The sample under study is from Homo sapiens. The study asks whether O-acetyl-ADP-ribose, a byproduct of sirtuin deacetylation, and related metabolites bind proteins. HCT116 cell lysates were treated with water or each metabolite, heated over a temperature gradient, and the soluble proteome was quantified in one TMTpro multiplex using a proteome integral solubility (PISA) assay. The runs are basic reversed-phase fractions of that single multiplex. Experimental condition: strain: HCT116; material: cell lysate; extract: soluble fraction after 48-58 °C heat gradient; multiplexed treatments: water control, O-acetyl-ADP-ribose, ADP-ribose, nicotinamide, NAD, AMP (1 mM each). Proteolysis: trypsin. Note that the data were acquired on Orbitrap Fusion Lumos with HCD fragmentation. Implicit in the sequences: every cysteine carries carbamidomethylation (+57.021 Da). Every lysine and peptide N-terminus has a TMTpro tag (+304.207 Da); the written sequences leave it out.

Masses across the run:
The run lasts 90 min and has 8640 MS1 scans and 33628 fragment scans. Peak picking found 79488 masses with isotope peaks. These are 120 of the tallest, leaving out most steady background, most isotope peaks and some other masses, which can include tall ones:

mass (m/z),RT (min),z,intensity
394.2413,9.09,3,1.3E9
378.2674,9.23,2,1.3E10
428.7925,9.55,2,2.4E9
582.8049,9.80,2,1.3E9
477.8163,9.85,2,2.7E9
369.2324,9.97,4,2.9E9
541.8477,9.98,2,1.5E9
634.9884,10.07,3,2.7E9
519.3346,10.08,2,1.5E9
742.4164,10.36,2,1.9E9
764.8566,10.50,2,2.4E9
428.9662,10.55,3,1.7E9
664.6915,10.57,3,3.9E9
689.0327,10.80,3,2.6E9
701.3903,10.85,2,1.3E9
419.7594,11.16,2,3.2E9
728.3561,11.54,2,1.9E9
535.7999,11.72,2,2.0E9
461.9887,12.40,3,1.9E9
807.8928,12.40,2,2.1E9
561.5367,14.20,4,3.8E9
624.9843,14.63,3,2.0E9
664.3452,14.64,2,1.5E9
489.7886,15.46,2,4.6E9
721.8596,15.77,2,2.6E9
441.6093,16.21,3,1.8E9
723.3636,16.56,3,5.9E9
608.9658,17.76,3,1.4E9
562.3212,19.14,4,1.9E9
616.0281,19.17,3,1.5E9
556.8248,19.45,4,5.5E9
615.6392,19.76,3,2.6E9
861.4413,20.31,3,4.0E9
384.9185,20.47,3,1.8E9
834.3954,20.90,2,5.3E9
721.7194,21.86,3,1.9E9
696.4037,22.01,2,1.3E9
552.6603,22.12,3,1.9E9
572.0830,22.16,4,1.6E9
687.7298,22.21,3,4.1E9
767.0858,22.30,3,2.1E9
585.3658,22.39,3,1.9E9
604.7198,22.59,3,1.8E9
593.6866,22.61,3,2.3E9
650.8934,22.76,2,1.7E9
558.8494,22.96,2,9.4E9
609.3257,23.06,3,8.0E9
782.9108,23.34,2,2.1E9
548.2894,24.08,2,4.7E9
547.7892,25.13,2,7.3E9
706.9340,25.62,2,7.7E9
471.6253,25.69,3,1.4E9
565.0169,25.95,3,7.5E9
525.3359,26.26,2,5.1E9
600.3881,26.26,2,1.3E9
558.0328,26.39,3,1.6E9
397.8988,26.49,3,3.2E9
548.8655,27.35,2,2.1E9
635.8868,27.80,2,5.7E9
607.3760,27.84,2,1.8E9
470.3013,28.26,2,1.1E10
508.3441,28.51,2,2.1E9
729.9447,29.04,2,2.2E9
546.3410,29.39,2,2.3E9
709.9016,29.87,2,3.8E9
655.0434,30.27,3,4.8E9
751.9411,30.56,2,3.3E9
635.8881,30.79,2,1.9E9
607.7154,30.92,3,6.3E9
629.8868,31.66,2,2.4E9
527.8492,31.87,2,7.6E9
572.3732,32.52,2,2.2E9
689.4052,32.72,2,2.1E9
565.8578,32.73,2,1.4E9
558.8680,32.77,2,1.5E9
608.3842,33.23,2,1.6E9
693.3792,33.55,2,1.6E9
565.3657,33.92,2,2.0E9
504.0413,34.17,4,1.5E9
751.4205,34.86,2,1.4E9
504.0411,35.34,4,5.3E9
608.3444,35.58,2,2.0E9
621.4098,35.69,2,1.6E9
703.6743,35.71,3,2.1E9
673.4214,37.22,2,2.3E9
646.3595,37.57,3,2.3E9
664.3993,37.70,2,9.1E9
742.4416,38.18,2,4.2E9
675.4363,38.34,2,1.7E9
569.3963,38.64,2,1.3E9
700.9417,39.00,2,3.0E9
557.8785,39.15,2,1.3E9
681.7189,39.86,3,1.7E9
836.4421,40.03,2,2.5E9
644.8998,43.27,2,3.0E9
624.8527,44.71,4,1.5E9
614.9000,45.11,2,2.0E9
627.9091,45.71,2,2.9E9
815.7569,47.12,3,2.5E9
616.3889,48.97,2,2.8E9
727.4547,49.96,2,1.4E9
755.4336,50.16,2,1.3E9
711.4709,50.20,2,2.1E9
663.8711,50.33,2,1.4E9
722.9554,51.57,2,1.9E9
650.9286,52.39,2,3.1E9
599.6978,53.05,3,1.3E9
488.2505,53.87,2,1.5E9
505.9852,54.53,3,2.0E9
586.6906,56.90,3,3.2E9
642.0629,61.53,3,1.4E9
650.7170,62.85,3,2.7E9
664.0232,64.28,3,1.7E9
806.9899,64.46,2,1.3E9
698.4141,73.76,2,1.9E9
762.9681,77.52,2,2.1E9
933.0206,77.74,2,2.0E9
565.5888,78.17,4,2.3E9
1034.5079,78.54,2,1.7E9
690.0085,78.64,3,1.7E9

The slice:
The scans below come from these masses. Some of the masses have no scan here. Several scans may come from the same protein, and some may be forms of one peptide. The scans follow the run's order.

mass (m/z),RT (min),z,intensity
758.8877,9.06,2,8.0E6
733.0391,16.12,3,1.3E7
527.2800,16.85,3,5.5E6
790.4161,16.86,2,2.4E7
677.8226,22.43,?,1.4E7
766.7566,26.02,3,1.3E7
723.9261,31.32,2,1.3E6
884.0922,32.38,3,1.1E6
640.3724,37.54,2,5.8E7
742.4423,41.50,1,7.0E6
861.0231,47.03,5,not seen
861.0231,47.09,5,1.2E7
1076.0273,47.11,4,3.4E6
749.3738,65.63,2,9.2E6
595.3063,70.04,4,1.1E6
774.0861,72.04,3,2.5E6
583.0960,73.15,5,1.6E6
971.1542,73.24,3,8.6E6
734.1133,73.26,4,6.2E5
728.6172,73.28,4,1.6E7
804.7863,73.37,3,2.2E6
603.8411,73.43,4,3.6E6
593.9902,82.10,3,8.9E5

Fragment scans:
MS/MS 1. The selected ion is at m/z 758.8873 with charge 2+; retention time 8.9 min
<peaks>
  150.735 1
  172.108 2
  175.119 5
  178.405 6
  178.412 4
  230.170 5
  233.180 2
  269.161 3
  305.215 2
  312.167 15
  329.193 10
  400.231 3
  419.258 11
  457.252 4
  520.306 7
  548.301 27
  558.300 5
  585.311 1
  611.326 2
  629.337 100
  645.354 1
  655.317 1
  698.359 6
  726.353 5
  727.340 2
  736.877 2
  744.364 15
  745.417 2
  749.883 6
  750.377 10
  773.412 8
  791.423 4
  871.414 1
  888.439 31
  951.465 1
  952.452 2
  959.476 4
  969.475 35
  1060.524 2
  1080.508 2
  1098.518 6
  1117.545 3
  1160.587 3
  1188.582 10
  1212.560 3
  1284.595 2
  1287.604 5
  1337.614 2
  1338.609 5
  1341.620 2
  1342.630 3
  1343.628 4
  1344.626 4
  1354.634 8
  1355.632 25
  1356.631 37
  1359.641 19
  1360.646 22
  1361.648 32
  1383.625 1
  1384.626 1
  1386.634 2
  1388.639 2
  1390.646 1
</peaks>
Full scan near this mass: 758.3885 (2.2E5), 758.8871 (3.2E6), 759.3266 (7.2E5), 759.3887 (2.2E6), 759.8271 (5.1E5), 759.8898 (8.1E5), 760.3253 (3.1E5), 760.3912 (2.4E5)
Candidate: NEPQN[+0.9840]ATGAPGR
ID confidence: confident, 99%
From: Ras-related protein Rab-5C (RAB5C, P51148)
Assigned peaks:
| m/z | ion |
|---|---|
| 175.119 | y1 |
| 305.215 | intact tag |
| 312.167 | y3-NH3 |
| 329.193 | y3 |
| 400.231 | y4 |
| 419.258 | b1 |
| 457.252 | y5 |
| 520.306 | a2 |
| 548.301 | b2 |
| 558.300 | y6 |
| 611.326 | y7-H2O |
| 629.337 | y7 |
| 645.354 | b3 |
| 726.353 | y8-H2O |
| 727.340 | y8-NH3 |
| 744.364 | y8 |
| 745.417 | a4 |
| 749.883 | p-H2O²⁺ |
| 750.377 | p-NH3²⁺ |
| 773.412 | b4 |
| 871.414 | b5-NH3 |
| 888.439 | b5 |
| 951.465 | y10-H2O |
| 952.452 | y10-NH3 |
| 959.476 | b6 |
| 969.475 | y10 |
| 1060.524 | b7 |
| 1080.508 | y11-H2O |
| 1098.518 | y11 |
| 1117.545 | b8 |
| 1160.587 | a9 |
| 1188.582 | b9 |

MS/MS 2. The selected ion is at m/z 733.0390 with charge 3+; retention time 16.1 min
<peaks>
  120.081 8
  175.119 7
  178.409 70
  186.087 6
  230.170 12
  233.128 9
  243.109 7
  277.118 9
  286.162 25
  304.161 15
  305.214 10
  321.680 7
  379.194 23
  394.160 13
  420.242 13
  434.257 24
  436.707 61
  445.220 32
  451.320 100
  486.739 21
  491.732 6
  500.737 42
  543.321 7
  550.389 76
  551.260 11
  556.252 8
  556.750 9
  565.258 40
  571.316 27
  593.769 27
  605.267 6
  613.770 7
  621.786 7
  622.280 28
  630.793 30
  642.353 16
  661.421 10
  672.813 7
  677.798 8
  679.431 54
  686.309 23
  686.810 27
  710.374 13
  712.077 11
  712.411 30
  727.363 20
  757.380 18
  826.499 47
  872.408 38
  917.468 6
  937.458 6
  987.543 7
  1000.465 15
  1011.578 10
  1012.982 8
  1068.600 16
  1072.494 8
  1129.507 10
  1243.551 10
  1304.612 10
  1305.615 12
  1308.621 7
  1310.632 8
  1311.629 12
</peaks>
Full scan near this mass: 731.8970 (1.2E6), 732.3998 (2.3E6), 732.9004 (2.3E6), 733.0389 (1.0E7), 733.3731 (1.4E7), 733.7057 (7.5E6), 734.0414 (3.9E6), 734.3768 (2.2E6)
Candidate: EHADDQEGGQFEVK
ID confidence: confident, 99%
From: Microfibrillar-associated protein 3-like (MFAP3L, O75121)
Assigned peaks:
| m/z | ion |
|---|---|
| 120.081 | immonium F |
| 186.087 | int(GQ) |
| 243.109 | int(GGQ) |
| 277.118 | int(FE) |
| 286.162 | b2²⁺ |
| 305.214 | intact tag |
| 321.680 | b3²⁺ |
| 379.194 | b4²⁺ |
| 434.257 | b1 |
| 436.707 | b5²⁺ |
| 451.320 | y1 |
| 491.732 | b6-H2O²⁺ |
| 500.737 | b6²⁺ |
| 543.321 | a2 |
| 550.389 | y2 |
| 556.252 | b7-H2O²⁺ |
| 556.750 | b7-NH3²⁺ |
| 565.258 | b7²⁺ |
| 571.316 | b2 |
| 593.769 | b8²⁺ |
| 613.770 | b9-NH3²⁺ |
| 622.280 | b9²⁺ |
| 642.353 | b3 |
| 661.421 | y3-H2O |
| 677.798 | b10-NH3²⁺ |
| 679.431 | y3 |
| 686.309 | b10²⁺ |
| 686.810 | b10²⁺ iso1 |
| 727.363 | p-NH3³⁺ |
| 757.380 | b4 |
| 826.499 | y4 |
| 872.408 | b5 |
| 1000.465 | b6 |
| 1011.578 | y6 |
| 1068.600 | y7 |
| 1129.507 | b7 |
| 1243.551 | b9 |

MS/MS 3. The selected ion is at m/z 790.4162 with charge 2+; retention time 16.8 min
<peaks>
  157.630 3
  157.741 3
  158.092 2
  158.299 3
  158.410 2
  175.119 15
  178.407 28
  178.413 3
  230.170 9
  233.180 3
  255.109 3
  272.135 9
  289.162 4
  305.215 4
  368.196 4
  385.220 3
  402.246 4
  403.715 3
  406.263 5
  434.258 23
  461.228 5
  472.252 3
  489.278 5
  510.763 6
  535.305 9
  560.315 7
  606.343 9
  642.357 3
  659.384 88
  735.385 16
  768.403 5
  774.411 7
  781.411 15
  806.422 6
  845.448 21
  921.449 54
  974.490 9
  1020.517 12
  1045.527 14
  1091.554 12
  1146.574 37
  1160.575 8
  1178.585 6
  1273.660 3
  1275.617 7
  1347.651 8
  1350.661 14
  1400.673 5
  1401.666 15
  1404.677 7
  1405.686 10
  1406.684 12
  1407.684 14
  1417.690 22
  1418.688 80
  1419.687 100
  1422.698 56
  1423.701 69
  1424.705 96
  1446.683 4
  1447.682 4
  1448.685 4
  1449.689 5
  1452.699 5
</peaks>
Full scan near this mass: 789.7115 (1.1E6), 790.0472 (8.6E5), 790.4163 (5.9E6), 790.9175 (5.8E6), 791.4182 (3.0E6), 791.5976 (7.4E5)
Candidate: ETAEADVASLNR
ID confidence: confident, 99%
From: Isoform 5 of Tropomyosin alpha-1 chain (TPM1, P09493-5) (or a close relative)
Assigned peaks:
| m/z | ion |
|---|---|
| 158.092 | y1-NH3 |
| 175.119 | y1 |
| 272.135 | y2-NH3 |
| 289.162 | y2 |
| 305.215 | intact tag |
| 385.220 | y3-NH3 |
| 402.246 | y3 |
| 406.263 | a1 |
| 434.258 | b1 |
| 472.252 | y4-NH3 |
| 489.278 | y4 |
| 535.305 | b2 |
| 560.315 | y5 |
| 606.343 | b3 |
| 642.357 | y6-NH3 |
| 659.384 | y6 |
| 735.385 | b4 |
| 774.411 | y7 |
| 781.411 | p-H2O²⁺ |
| 806.422 | b5 |
| 845.448 | y8 |
| 921.449 | b6 |
| 974.490 | y9 |
| 1020.517 | b7 |
| 1045.527 | y10 |
| 1091.554 | b8 |
| 1146.574 | y11 |
| 1160.575 | b9-H2O |
| 1178.585 | b9 |
| 1273.660 | b10-H2O |

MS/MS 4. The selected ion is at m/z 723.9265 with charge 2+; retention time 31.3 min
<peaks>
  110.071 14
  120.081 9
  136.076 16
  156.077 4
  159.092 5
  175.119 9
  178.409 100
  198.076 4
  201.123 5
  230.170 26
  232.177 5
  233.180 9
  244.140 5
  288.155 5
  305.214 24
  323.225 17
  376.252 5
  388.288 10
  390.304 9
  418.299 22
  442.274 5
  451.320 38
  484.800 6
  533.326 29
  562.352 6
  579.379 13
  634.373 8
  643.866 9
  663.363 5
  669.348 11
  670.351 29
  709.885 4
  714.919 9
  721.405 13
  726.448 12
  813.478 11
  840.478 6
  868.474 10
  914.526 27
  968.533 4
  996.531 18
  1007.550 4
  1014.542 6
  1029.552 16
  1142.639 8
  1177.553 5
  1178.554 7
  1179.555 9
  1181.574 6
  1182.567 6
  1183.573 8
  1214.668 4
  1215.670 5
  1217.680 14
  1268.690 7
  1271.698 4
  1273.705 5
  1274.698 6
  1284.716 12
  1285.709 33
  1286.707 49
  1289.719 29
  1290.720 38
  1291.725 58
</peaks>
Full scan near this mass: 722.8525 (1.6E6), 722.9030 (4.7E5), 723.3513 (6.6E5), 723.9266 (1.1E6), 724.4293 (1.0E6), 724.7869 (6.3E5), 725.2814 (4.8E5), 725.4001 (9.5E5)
Candidate: LDTSFQK
ID confidence: confident, 99%
From: Nesprin-2 (SYNE2, Q8WXH0)
Assigned peaks:
| m/z | ion |
|---|---|
| 120.081 | immonium F |
| 305.214 | intact tag |
| 390.304 | a1 |
| 418.299 | b1 |
| 451.320 | y1 |
| 533.326 | b2 |
| 562.352 | y2-NH3 |
| 579.379 | y2 |
| 634.373 | b3 |
| 714.919 | p-H2O²⁺ |
| 721.405 | b4 |
| 726.448 | y3 |
| 813.478 | y4 |
| 840.478 | a5 |
| 868.474 | b5 |
| 914.526 | y5 |
| 968.533 | a6 |
| 996.531 | b6 |
| 1029.552 | y6 |

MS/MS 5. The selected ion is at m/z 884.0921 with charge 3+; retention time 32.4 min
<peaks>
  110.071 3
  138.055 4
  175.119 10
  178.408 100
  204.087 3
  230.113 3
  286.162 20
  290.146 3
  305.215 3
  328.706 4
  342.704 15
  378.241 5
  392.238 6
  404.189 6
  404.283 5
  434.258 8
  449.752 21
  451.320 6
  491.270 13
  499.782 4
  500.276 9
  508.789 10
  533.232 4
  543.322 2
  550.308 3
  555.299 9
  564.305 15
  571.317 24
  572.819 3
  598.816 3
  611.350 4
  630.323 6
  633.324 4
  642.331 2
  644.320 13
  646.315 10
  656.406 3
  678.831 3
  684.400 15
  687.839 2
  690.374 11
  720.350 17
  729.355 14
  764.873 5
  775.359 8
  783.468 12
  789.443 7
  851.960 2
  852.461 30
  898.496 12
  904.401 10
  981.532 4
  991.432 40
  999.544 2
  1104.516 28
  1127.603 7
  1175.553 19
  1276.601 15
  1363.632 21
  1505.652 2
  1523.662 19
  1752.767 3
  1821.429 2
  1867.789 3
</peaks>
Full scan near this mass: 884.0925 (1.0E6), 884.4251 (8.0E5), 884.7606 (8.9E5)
Candidate: EHLVDTQCSTALSEELENDR
ID confidence: confident, 99%
From: Alpha-protein kinase 1 (ALPK1, Q96QP1)
Assigned peaks:
| m/z | ion |
|---|---|
| 110.071 | immonium H |
| 175.119 | y1 |
| 230.113 | int(TQ) |
| 286.162 | b2²⁺ |
| 290.146 | y2 |
| 305.215 | intact tag |
| 342.704 | b3²⁺ |
| 392.238 | b4²⁺ |
| 404.189 | y3 |
| 434.258 | b1 |
| 449.752 | b5²⁺ |
| 491.270 | b6-H2O²⁺ |
| 500.276 | b6²⁺ |
| 533.232 | y4 |
| 543.322 | a2 |
| 555.299 | b7-H2O²⁺ |
| 564.305 | b7²⁺ |
| 571.317 | b2 |
| 644.320 | b8²⁺ |
| 646.315 | y5 |
| 656.406 | a3 |
| 678.831 | b9-H2O²⁺ |
| 684.400 | b3 |
| 687.839 | b9²⁺ |
| 729.355 | b10-H2O²⁺ |
| 764.873 | b11-H2O²⁺ |
| 775.359 | y6 |
| 783.468 | b4 |
| 898.496 | b5 |
| 904.401 | y7 |
| 981.532 | b6-H2O |
| 991.432 | y8 |
| 999.544 | b6 |
| 1104.516 | y9 |
| 1127.603 | b7 |
| 1175.553 | y10 |
| 1276.601 | y11 |
| 1363.632 | y12 |
| 1505.652 | y13-H2O |
| 1523.662 | y13 |
| 1752.767 | y15 |
| 1867.789 | y16 |

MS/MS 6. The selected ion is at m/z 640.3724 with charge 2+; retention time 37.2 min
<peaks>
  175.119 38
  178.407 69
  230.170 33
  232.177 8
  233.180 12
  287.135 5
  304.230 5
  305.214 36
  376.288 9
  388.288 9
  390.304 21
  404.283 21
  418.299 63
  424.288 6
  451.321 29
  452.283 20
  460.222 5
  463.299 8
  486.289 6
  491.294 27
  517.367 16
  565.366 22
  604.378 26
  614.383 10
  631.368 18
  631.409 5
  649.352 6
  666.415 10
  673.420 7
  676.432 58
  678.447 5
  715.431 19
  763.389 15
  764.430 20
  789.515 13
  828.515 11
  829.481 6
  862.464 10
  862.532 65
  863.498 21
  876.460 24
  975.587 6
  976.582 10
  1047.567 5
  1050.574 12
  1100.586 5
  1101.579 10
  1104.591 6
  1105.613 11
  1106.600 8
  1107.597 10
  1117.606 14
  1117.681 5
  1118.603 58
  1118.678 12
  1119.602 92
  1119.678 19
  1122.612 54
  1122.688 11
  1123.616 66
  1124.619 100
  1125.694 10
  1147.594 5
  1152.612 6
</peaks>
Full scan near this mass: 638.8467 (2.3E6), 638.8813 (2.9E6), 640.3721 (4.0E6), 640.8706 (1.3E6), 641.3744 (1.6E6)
Candidate: VLSCVIER
ID confidence: leaning, 80%
Not ruled out: another sequence or form (doubtful, 20%)
From: Importin-11 (IPO11, Q9UI26), if the peptide is right
Assigned peaks:
| m/z | ion |
|---|---|
| 175.119 | y1 |
| 287.135 | y2-NH3 |
| 305.214 | intact tag |
| 376.288 | a1 |
| 404.283 | b1 |
| 517.367 | b2 |
| 631.368 | p-H2O²⁺ |
| 764.430 | b4 |
| 863.498 | b5 |
| 876.460 | y7 |
| 976.582 | b6 |

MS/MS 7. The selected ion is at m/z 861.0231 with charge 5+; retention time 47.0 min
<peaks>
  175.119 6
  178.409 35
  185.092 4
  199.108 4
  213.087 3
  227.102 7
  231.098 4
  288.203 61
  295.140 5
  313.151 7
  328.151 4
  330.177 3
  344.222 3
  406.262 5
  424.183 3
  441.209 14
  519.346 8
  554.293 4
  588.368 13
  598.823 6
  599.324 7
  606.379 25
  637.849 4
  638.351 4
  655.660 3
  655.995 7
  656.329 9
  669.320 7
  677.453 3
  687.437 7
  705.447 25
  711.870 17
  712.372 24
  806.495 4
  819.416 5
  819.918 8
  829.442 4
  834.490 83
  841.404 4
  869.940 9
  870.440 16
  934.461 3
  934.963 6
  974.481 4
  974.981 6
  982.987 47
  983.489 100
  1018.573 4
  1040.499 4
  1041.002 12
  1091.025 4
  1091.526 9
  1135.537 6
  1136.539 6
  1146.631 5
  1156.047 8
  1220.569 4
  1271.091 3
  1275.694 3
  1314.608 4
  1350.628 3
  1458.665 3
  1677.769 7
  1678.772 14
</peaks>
Candidate: TLSVEPSQQLDTASTEETDPETSQPEPNRPSELDLR
ID confidence: confident, 99%
From: Gem-associated protein 5 (GEMIN5, Q8TEQ6)
Assigned peaks:
| m/z | ion |
|---|---|
| 175.119 | y1 |
| 185.092 | int(PS) |
| 199.108 | int(EP-CO) |
| 213.087 | int(DP) |
| 227.102 | int(EP) |
| 231.098 | int(TE) |
| 288.203 | y2 |
| 295.140 | int(PSQ-H2O) |
| 313.151 | int(PSQ) |
| 328.151 | int(PET) |
| 406.262 | b1 |
| 441.209 | int(PSQQ) |
| 519.346 | b2 |
| 554.293 | int(PSQQL) |
| 588.368 | b3-H2O |
| 598.823 | y10²⁺ |
| 599.324 | y10²⁺ iso1 |
| 606.379 | b3 |
| 655.660 | y17³⁺ |
| 655.995 | y17³⁺ iso1 |
| 656.329 | y17³⁺ iso2 |
| 669.320 | int(PSQQLD) |
| 677.453 | a4 |
| 687.437 | b4-H2O |
| 705.447 | b4 |
| 711.870 | y12²⁺ |
| 712.372 | y12²⁺ iso1 |
| 806.495 | a5 |
| 819.416 | y14²⁺ |
| 819.918 | y14²⁺ iso1 |
| 829.442 | y7 |
| 834.490 | b5 |
| 869.940 | y15²⁺ |
| 870.440 | y15²⁺ iso1 |
| 934.461 | y16²⁺ |
| 934.963 | y16²⁺ iso1 |
| 974.481 | y17-NH3²⁺ |
| 974.981 | y17-NH3²⁺ iso1 |
| 982.987 | y17²⁺ |
| 983.489 | y17²⁺ iso1 |
| 1018.573 | b7 |
| 1040.499 | y18²⁺ |
| 1091.025 | y19²⁺ |
| 1091.526 | y19²⁺ iso1 |
| 1146.631 | b8 |

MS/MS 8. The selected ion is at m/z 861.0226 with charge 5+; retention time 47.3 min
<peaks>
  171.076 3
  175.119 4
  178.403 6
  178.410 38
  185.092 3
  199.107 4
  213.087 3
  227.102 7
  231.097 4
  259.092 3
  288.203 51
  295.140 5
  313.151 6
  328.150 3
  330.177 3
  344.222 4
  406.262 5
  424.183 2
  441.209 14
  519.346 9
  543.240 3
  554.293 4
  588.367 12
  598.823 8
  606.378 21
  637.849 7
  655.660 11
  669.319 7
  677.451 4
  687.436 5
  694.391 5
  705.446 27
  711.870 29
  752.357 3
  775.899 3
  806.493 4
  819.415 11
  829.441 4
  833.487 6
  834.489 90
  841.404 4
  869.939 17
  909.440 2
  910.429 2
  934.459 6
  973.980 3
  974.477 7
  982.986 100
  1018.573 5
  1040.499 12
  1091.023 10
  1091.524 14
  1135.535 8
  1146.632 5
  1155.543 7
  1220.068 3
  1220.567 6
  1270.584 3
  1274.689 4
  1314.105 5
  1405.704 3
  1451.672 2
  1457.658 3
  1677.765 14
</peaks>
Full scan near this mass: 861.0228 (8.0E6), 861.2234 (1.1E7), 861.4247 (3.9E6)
Same precursor as scan 7 and at about the same time. The peaks in common include that scan's y12²⁺, y14²⁺, y15²⁺, y16²⁺, y17²⁺, y17³⁺, y18²⁺ and y19²⁺.
Candidate: TLSVEPSQQLDTASTEETDPETSQPEPNRPSELDLR
ID confidence: confident, 99%
From: Gem-associated protein 5 (GEMIN5, Q8TEQ6)
Assigned peaks:
| m/z | ion |
|---|---|
| 175.119 | y1 |
| 185.092 | int(PS) |
| 199.107 | int(EP-CO) |
| 213.087 | int(DP) |
| 227.102 | int(EP) |
| 231.097 | int(TE) |
| 259.092 | int(EE) |
| 288.203 | y2 |
| 295.140 | int(PSQ-H2O) |
| 313.151 | int(PSQ) |
| 328.150 | int(PET) |
| 406.262 | b1 |
| 441.209 | int(PSQQ) |
| 519.346 | b2 |
| 543.240 | int(PETSQ) |
| 554.293 | int(PSQQL) |
| 588.367 | b3-H2O |
| 598.823 | y10²⁺ |
| 606.378 | b3 |
| 655.660 | y17³⁺ |
| 669.319 | int(PSQQLD) |
| 677.451 | a4 |
| 687.436 | b4-H2O |
| 705.446 | b4 |
| 711.870 | y12²⁺ |
| 775.899 | y13²⁺ |
| 806.493 | a5 |
| 819.415 | y14²⁺ |
| 829.441 | y7 |
| 834.489 | b5 |
| 869.939 | y15²⁺ |
| 934.459 | y16²⁺ |
| 973.980 | y17-H2O²⁺ |
| 974.477 | y17-NH3²⁺ |
| 982.986 | y17²⁺ |
| 1018.573 | b7 |
| 1040.499 | y18²⁺ |
| 1091.023 | y19²⁺ |
| 1091.524 | y19²⁺ iso1 |
| 1146.632 | b8 |
| 1155.543 | y20²⁺ |
| 1220.068 | y21²⁺ |
| 1220.567 | y21²⁺ iso1 |
| 1270.584 | y22²⁺ |
| 1274.689 | b9 |
| 1314.105 | y23²⁺ |
| 1405.704 | y12-NH3 |
| 1457.658 | y26²⁺ |

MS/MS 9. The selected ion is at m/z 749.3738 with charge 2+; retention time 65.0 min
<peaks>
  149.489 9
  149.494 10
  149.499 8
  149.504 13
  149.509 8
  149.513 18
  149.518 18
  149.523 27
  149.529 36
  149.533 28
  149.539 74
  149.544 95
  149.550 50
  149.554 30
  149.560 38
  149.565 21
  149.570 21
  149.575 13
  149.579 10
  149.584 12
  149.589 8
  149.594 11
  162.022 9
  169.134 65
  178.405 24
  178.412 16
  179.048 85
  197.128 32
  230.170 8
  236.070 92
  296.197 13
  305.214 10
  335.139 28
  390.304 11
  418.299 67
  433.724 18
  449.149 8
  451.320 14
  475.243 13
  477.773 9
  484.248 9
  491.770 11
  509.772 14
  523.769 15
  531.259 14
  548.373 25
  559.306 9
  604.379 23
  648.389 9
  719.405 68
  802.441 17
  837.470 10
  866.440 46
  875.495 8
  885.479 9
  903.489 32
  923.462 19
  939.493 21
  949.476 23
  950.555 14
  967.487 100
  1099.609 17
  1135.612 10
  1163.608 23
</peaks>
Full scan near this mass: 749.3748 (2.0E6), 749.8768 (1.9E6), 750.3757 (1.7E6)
Candidate: IWDM[+15.9949]TPVVGC
ID confidence: confident, 99%
From: WD repeat and FYVE domain-containing protein 1 (WDFY1, Q8IWB7)
Assigned peaks:
| m/z | ion |
|---|---|
| 179.048 | y1 |
| 236.070 | y2 |
| 296.197 | int(PVV) |
| 305.214 | intact tag |
| 335.139 | y3 |
| 390.304 | a1 |
| 418.299 | b1 |
| 449.149 | int(WDM[+15.9949]) |
| 531.259 | y5 |
| 604.379 | b2 |
| 719.405 | b3 |
| 802.441 | b4-CH4SO |
| 866.440 | b4 |
| 903.489 | b5-CH4SO |
| 939.493 | a5 |
| 949.476 | b5-H2O |
| 967.487 | b5 |
| 1099.609 | b7-CH4SO |
| 1135.612 | a7 |
| 1163.608 | b7 |

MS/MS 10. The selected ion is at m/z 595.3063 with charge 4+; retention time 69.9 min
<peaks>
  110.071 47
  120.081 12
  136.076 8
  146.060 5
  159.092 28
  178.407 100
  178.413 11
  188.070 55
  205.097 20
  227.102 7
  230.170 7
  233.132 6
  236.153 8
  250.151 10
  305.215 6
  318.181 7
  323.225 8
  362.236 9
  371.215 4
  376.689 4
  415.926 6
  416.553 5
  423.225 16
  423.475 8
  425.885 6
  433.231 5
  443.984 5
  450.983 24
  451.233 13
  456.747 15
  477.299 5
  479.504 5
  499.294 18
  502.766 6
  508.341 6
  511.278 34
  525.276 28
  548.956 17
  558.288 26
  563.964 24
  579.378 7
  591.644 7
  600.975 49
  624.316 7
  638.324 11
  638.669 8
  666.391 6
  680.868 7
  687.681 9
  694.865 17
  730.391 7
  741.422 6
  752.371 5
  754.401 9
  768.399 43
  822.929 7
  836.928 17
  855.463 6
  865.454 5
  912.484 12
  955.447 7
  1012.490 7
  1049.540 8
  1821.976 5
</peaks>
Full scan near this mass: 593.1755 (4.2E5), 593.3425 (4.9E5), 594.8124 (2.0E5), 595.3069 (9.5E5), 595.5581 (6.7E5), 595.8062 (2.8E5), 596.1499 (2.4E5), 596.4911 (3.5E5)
Candidate: GHLENGHPELFHQLM[+15.9949]LW
ID confidence: confident, 99%
From: Gem-associated protein 5 (GEMIN5, Q8TEQ6)
Assigned peaks:
| m/z | ion |
|---|---|
| 110.071 | immonium H |
| 120.081 | immonium F |
| 159.092 | immonium W |
| 205.097 | y1 |
| 227.102 | int(PE) |
| 250.151 | b2²⁺ |
| 305.215 | intact tag |
| 318.181 | y2 |
| 362.236 | b1 |
| 371.215 | b4²⁺ |
| 425.885 | b9³⁺ |
| 456.747 | b6²⁺ |
| 499.294 | b2 |
| 525.276 | b7²⁺ |
| 558.288 | b12³⁺ |
| 600.975 | b13³⁺ |
| 624.316 | int(PELFH) |
| 638.324 | b9²⁺ |
| 638.669 | b14³⁺ |
| 687.681 | b15³⁺ |
| 694.865 | b10²⁺ |
| 741.422 | b4 |
| 752.371 | int(PELFHQ) |
| 768.399 | b11²⁺ |
| 836.928 | b12²⁺ |
| 855.463 | b5 |
| 912.484 | b6 |
| 1049.540 | b7 |

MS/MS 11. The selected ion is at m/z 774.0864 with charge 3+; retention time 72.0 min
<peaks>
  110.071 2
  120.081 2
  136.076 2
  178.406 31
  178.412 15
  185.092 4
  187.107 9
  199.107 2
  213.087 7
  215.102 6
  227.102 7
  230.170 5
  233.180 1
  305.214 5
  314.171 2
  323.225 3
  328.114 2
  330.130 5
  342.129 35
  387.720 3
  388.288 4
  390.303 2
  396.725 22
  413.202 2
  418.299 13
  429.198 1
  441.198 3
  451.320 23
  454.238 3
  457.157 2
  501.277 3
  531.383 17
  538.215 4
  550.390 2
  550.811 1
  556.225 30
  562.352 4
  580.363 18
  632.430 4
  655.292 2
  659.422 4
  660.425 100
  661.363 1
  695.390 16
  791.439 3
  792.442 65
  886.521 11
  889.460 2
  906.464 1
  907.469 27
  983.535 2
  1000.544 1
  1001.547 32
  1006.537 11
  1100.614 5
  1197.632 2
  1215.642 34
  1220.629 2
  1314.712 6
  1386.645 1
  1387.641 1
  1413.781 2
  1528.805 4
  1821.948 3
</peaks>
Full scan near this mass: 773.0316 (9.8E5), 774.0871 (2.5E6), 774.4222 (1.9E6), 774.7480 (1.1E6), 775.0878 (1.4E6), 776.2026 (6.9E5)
Candidate: LLEPEDVDVVDPDEK
ID confidence: confident, 99%
From: Nesprin-2 (SYNE2, Q8WXH0)
Assigned peaks:
| m/z | ion |
|---|---|
| 185.092 | int(DP-CO) |
| 187.107 | int(DV-CO) |
| 199.107 | int(EP-CO) |
| 213.087 | int(DP) |
| 215.102 | int(DV) |
| 227.102 | int(EP) |
| 305.214 | intact tag |
| 314.171 | int(VDV) |
| 328.114 | int(DPD) |
| 330.130 | int(DVD) |
| 342.129 | int(PED) |
| 387.720 | y4-H2O²⁺ |
| 390.303 | a1 |
| 396.725 | y4²⁺ |
| 418.299 | b1 |
| 429.198 | int(DVDV) |
| 441.198 | int(PEDV) |
| 451.320 | y1 |
| 454.238 | y5²⁺ |
| 457.157 | int(DPDE) |
| 531.383 | b2 |
| 556.225 | int(PEDVD) |
| 562.352 | y2-H2O |
| 580.363 | y2 |
| 632.430 | a3 |
| 655.292 | int(PEDVDV) |
| 660.425 | b3 |
| 695.390 | y3 |
| 792.442 | y4 |
| 886.521 | b5 |
| 889.460 | y5-H2O |
| 907.469 | y5 |
| 983.535 | b6-H2O |
| 1001.547 | b6 |
| 1006.537 | y6 |
| 1100.614 | b7 |
| 1197.632 | b8-H2O |
| 1215.642 | b8 |
| 1220.629 | y8 |
| 1314.712 | b9 |
| 1413.781 | b10 |
| 1528.805 | b11 |

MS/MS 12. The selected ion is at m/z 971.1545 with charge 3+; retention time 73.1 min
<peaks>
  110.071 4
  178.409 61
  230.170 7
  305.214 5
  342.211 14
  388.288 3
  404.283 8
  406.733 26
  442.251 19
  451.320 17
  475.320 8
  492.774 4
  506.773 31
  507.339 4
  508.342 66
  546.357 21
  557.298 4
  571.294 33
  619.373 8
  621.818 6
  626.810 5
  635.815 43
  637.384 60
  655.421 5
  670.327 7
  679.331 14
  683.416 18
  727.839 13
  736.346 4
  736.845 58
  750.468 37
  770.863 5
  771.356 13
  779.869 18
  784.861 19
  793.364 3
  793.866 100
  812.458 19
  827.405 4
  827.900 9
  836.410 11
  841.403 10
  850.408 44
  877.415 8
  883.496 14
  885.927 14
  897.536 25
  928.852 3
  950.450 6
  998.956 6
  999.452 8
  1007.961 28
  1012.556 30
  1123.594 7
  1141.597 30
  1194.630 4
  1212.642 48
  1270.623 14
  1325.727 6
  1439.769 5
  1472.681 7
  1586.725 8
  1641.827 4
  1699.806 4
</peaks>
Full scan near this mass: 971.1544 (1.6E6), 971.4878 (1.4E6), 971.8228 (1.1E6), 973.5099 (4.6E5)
Candidate: VAAHEAEEESDNIAEDFLEGK
ID confidence: confident, 99%
From: Vacuolar protein sorting-associated protein 37A (VPS37A, Q8NEZ2)
Assigned peaks:
| m/z | ion |
|---|---|
| 110.071 | immonium H |
| 305.214 | intact tag |
| 342.211 | b4²⁺ |
| 404.283 | b1 |
| 406.733 | b5²⁺ |
| 442.251 | b6²⁺ |
| 451.320 | y1 |
| 475.320 | b2 |
| 506.773 | b7²⁺ |
| 508.342 | y2 |
| 546.357 | b3 |
| 571.294 | b8²⁺ |
| 619.373 | y3-H2O |
| 626.810 | b9-H2O²⁺ |
| 635.815 | b9²⁺ |
| 637.384 | y3 |
| 655.421 | a4 |
| 670.327 | b10-H2O²⁺ |
| 679.331 | b10²⁺ |
| 683.416 | b4 |
| 727.839 | b11-H2O²⁺ |
| 736.845 | b11²⁺ |
| 750.468 | y4 |
| 784.861 | b12-H2O²⁺ |
| 793.866 | b12²⁺ |
| 812.458 | b5 |
| 841.403 | b13-H2O²⁺ |
| 850.408 | b13²⁺ |
| 877.415 | b14-NH3²⁺ |
| 883.496 | b6 |
| 885.927 | b14²⁺ |
| 897.536 | y5 |
| 950.450 | b15²⁺ |
| 998.956 | b16-H2O²⁺ |
| 999.452 | b16-NH3²⁺ |
| 1007.961 | b16²⁺ |
| 1123.594 | y7-H2O |
| 1194.630 | y8-H2O |
| 1212.642 | y8 |
| 1270.623 | b9 |
| 1325.727 | y9 |
| 1439.769 | y10 |
| 1472.681 | b11 |
| 1586.725 | b12 |
| 1641.827 | y12 |
| 1699.806 | b13 |

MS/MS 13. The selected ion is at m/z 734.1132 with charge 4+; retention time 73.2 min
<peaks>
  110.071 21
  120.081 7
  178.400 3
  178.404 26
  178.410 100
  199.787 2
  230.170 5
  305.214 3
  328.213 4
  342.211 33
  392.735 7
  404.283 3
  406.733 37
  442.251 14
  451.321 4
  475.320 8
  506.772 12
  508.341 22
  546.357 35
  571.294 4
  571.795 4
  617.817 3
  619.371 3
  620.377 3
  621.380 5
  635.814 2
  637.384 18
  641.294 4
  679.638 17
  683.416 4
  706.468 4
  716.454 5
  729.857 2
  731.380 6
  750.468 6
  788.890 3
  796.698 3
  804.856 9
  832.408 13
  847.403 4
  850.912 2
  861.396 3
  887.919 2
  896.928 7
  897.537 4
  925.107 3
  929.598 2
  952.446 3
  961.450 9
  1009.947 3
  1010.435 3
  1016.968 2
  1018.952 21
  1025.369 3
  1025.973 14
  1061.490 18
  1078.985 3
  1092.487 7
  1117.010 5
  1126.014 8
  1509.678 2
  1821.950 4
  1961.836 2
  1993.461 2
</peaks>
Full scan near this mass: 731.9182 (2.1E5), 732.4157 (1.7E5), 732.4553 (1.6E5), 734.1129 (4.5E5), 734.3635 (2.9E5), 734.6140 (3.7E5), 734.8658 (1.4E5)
Against scan 12, this peptide measures about 21.98 Da heavier. The peaks in common include that scan's b7²⁺, b8²⁺, b9²⁺, y1, y2, y3, y4 and y5. Shifted by that mass, divided by the ion's charge: scan 12's b12²⁺ to 804.856, b13²⁺ to 861.396, b16²⁺ to 1018.952.
Candidate: VAAHEAEEESDNIAEDFLEGK with a sodium ion in place of a proton (+21.982 Da) (unlocalised)
ID confidence: fairly confident, 90%
From: Vacuolar protein sorting-associated protein 37A (VPS37A, Q8NEZ2)
Assigned peaks:
| m/z | ion |
|---|---|
| 110.071 | immonium H |
| 120.081 | immonium F |
| 305.214 | intact tag |
| 342.211 | b4²⁺ |
| 404.283 | b1 |
| 406.733 | b5²⁺ |
| 442.251 | b6²⁺ |
| 451.321 | y1 |
| 475.320 | b2 |
| 506.772 | b7²⁺ |
| 508.341 | y2 |
| 546.357 | b3 |
| 571.294 | b8²⁺ |
| 571.795 | b8²⁺ iso1 |
| 619.371 | y3-H2O |
| 635.814 | b9²⁺ |
| 637.384 | y3 |
| 683.416 | b4 |
| 729.857 | p-NH3⁴⁺ |
| 750.468 | y4 |
| 788.890 | y11²⁺ |
| 796.698 | y18³⁺ |
| 804.856 | b12²⁺ |
| 832.408 | y12²⁺ |
| 861.396 | b13²⁺ |
| 887.919 | b14-H2O²⁺ |
| 897.537 | y5 |
| 1009.947 | b16-H2O²⁺ |
| 1010.435 | b16-NH3²⁺ |
| 1016.968 | y15-H2O²⁺ |
| 1018.952 | b16²⁺ |
| 1025.973 | y15²⁺ |
| 1061.490 | y16²⁺ |
| 1092.487 | b17²⁺ |
| 1117.010 | y17-H2O²⁺ |
| 1126.014 | y17²⁺ |

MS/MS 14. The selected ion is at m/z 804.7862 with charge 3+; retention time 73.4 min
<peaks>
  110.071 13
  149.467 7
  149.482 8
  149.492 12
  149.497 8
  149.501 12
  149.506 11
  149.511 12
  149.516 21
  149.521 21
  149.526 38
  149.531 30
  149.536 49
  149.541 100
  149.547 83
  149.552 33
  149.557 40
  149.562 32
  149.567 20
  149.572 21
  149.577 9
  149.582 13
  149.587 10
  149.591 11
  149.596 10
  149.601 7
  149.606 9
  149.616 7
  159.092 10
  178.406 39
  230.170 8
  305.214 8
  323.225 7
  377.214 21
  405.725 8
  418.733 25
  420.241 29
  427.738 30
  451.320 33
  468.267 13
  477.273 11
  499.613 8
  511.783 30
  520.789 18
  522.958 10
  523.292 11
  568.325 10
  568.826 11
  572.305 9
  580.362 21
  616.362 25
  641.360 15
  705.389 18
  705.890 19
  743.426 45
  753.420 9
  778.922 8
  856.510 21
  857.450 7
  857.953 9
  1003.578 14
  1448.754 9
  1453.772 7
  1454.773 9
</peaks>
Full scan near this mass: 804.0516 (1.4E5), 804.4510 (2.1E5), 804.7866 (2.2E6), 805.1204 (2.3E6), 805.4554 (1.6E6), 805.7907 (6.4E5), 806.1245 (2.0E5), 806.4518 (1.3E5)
Candidate: DPVHTVSLQQFIYEK
ID confidence: confident, 99%
From: Importin-11 (IPO11, Q9UI26)
Assigned peaks:
| m/z | ion |
|---|---|
| 110.071 | immonium H |
| 305.214 | intact tag |
| 377.214 | b4²⁺ |
| 418.733 | b5-H2O²⁺ |
| 420.241 | b1 |
| 427.738 | b5²⁺ |
| 451.320 | y1 |
| 468.267 | b6-H2O²⁺ |
| 477.273 | b6²⁺ |
| 511.783 | b7-H2O²⁺ |
| 520.789 | b7²⁺ |
| 568.325 | b8-H2O²⁺ |
| 568.826 | b8-H2O²⁺ iso1 |
| 580.362 | y2 |
| 616.362 | b3 |
| 641.360 | b9²⁺ |
| 705.389 | b10²⁺ |
| 705.890 | b10²⁺ iso1 |
| 743.426 | y3 |
| 753.420 | b4 |
| 778.922 | b11²⁺ |
| 856.510 | y4 |
| 1003.578 | y5 |

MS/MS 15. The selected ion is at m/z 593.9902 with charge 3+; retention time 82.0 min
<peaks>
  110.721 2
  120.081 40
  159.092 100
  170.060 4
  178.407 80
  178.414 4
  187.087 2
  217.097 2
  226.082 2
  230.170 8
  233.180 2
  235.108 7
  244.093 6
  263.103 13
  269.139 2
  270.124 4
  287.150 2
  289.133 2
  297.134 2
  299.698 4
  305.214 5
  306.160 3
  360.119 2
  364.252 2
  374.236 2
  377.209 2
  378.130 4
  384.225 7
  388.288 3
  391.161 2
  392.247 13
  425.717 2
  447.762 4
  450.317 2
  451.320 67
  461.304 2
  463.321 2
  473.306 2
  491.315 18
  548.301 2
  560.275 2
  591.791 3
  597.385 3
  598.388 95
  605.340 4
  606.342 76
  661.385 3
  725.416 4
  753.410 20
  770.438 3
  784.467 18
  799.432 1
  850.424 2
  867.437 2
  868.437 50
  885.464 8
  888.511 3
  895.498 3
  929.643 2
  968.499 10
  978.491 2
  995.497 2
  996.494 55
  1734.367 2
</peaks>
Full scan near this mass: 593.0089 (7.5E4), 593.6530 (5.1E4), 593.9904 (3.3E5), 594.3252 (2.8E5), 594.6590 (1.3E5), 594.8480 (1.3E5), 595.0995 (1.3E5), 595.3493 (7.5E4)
Candidate: SVDFDQWFK
ID confidence: confident, 99%
From: Importin-11 (IPO11, Q9UI26)
Assigned peaks:
| m/z | ion |
|---|---|
| 120.081 | immonium F |
| 159.092 | immonium W |
| 235.108 | int(DF-CO) |
| 244.093 | int(DQ) |
| 263.103 | int(DF) |
| 299.698 | y2²⁺ |
| 305.214 | intact tag |
| 364.252 | a1 |
| 378.130 | int(DFD) |
| 384.225 | y3-NH3²⁺ |
| 391.161 | int(FDQ) |
| 392.247 | b1 |
| 451.320 | y1 |
| 463.321 | a2 |
| 473.306 | b2-H2O |
| 491.315 | b2 |
| 598.388 | y2 |
| 606.342 | b3 |
| 725.416 | a4 |
| 753.410 | b4 |
| 784.467 | y3 |
| 850.424 | b5-H2O |
| 868.437 | b5 |
| 895.498 | y4-NH3 |
| 968.499 | a6 |
| 978.491 | b6-H2O |
| 996.494 | b6 |

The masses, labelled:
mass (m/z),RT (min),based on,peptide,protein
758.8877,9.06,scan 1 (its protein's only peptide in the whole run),NEPQN[+0.9840]ATGAPGR,RAB5C (rests on one peptide)
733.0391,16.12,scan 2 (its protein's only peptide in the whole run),EHADDQEGGQFEVK,MFAP3L (rests on one peptide)
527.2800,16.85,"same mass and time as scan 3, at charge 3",ETAEADVASLNR,TPM1 (or a close relative)
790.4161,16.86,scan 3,ETAEADVASLNR,TPM1 (or a close relative)
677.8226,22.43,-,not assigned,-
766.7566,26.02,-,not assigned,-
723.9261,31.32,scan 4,LDTSFQK,SYNE2
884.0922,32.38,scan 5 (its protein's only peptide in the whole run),EHLVDTQCSTALSEELENDR,ALPK1 (rests on one peptide)
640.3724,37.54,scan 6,VLSCVIER (uncertain),"IPO11, if the peptide is right"
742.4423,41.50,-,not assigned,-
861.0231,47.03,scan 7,TLSVEPSQQLDTASTEETDPETSQPEPNRPSELDLR,GEMIN5
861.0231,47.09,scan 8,TLSVEPSQQLDTASTEETDPETSQPEPNRPSELDLR,GEMIN5
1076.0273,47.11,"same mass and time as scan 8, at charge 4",TLSVEPSQQLDTASTEETDPETSQPEPNRPSELDLR,GEMIN5
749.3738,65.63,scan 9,IWDM[+15.9949]TPVVGC,WDFY1
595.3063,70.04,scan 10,GHLENGHPELFHQLM[+15.9949]LW,GEMIN5
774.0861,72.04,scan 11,LLEPEDVDVVDPDEK,SYNE2
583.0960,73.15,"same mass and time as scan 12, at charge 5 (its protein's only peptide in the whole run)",VAAHEAEEESDNIAEDFLEGK,VPS37A (rests on one peptide)
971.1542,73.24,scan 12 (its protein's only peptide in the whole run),VAAHEAEEESDNIAEDFLEGK,VPS37A (rests on one peptide)
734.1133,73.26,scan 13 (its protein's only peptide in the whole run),"VAAHEAEEESDNIAEDFLEGK plus a sodium ion in place of a proton (+21.982 Da), site not determined",VPS37A (rests on one peptide)
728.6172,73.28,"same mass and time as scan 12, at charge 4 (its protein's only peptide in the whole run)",VAAHEAEEESDNIAEDFLEGK,VPS37A (rests on one peptide)
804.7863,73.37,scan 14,DPVHTVSLQQFIYEK,IPO11
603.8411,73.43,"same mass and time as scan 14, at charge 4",DPVHTVSLQQFIYEK,IPO11
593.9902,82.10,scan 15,SVDFDQWFK,IPO11

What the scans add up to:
- Scans 4 and 11: 2 peptides of Nesprin-2 (SYNE2, Q8WXH0). These scans cover residues 258-272 and 535-541 of its 6885 residues.
- Scans 7, 8 and 10: 2 peptides of Gem-associated protein 5 (GEMIN5, Q8TEQ6). These scans cover residues 912-928 and 1309-1344 of its 1508 residues.
- Scans 14 and 15: 2 peptides of Importin-11 (IPO11, Q9UI26). These scans cover residues 467-475 and 926-940 of its 975 residues. Scan 6 may belong here too.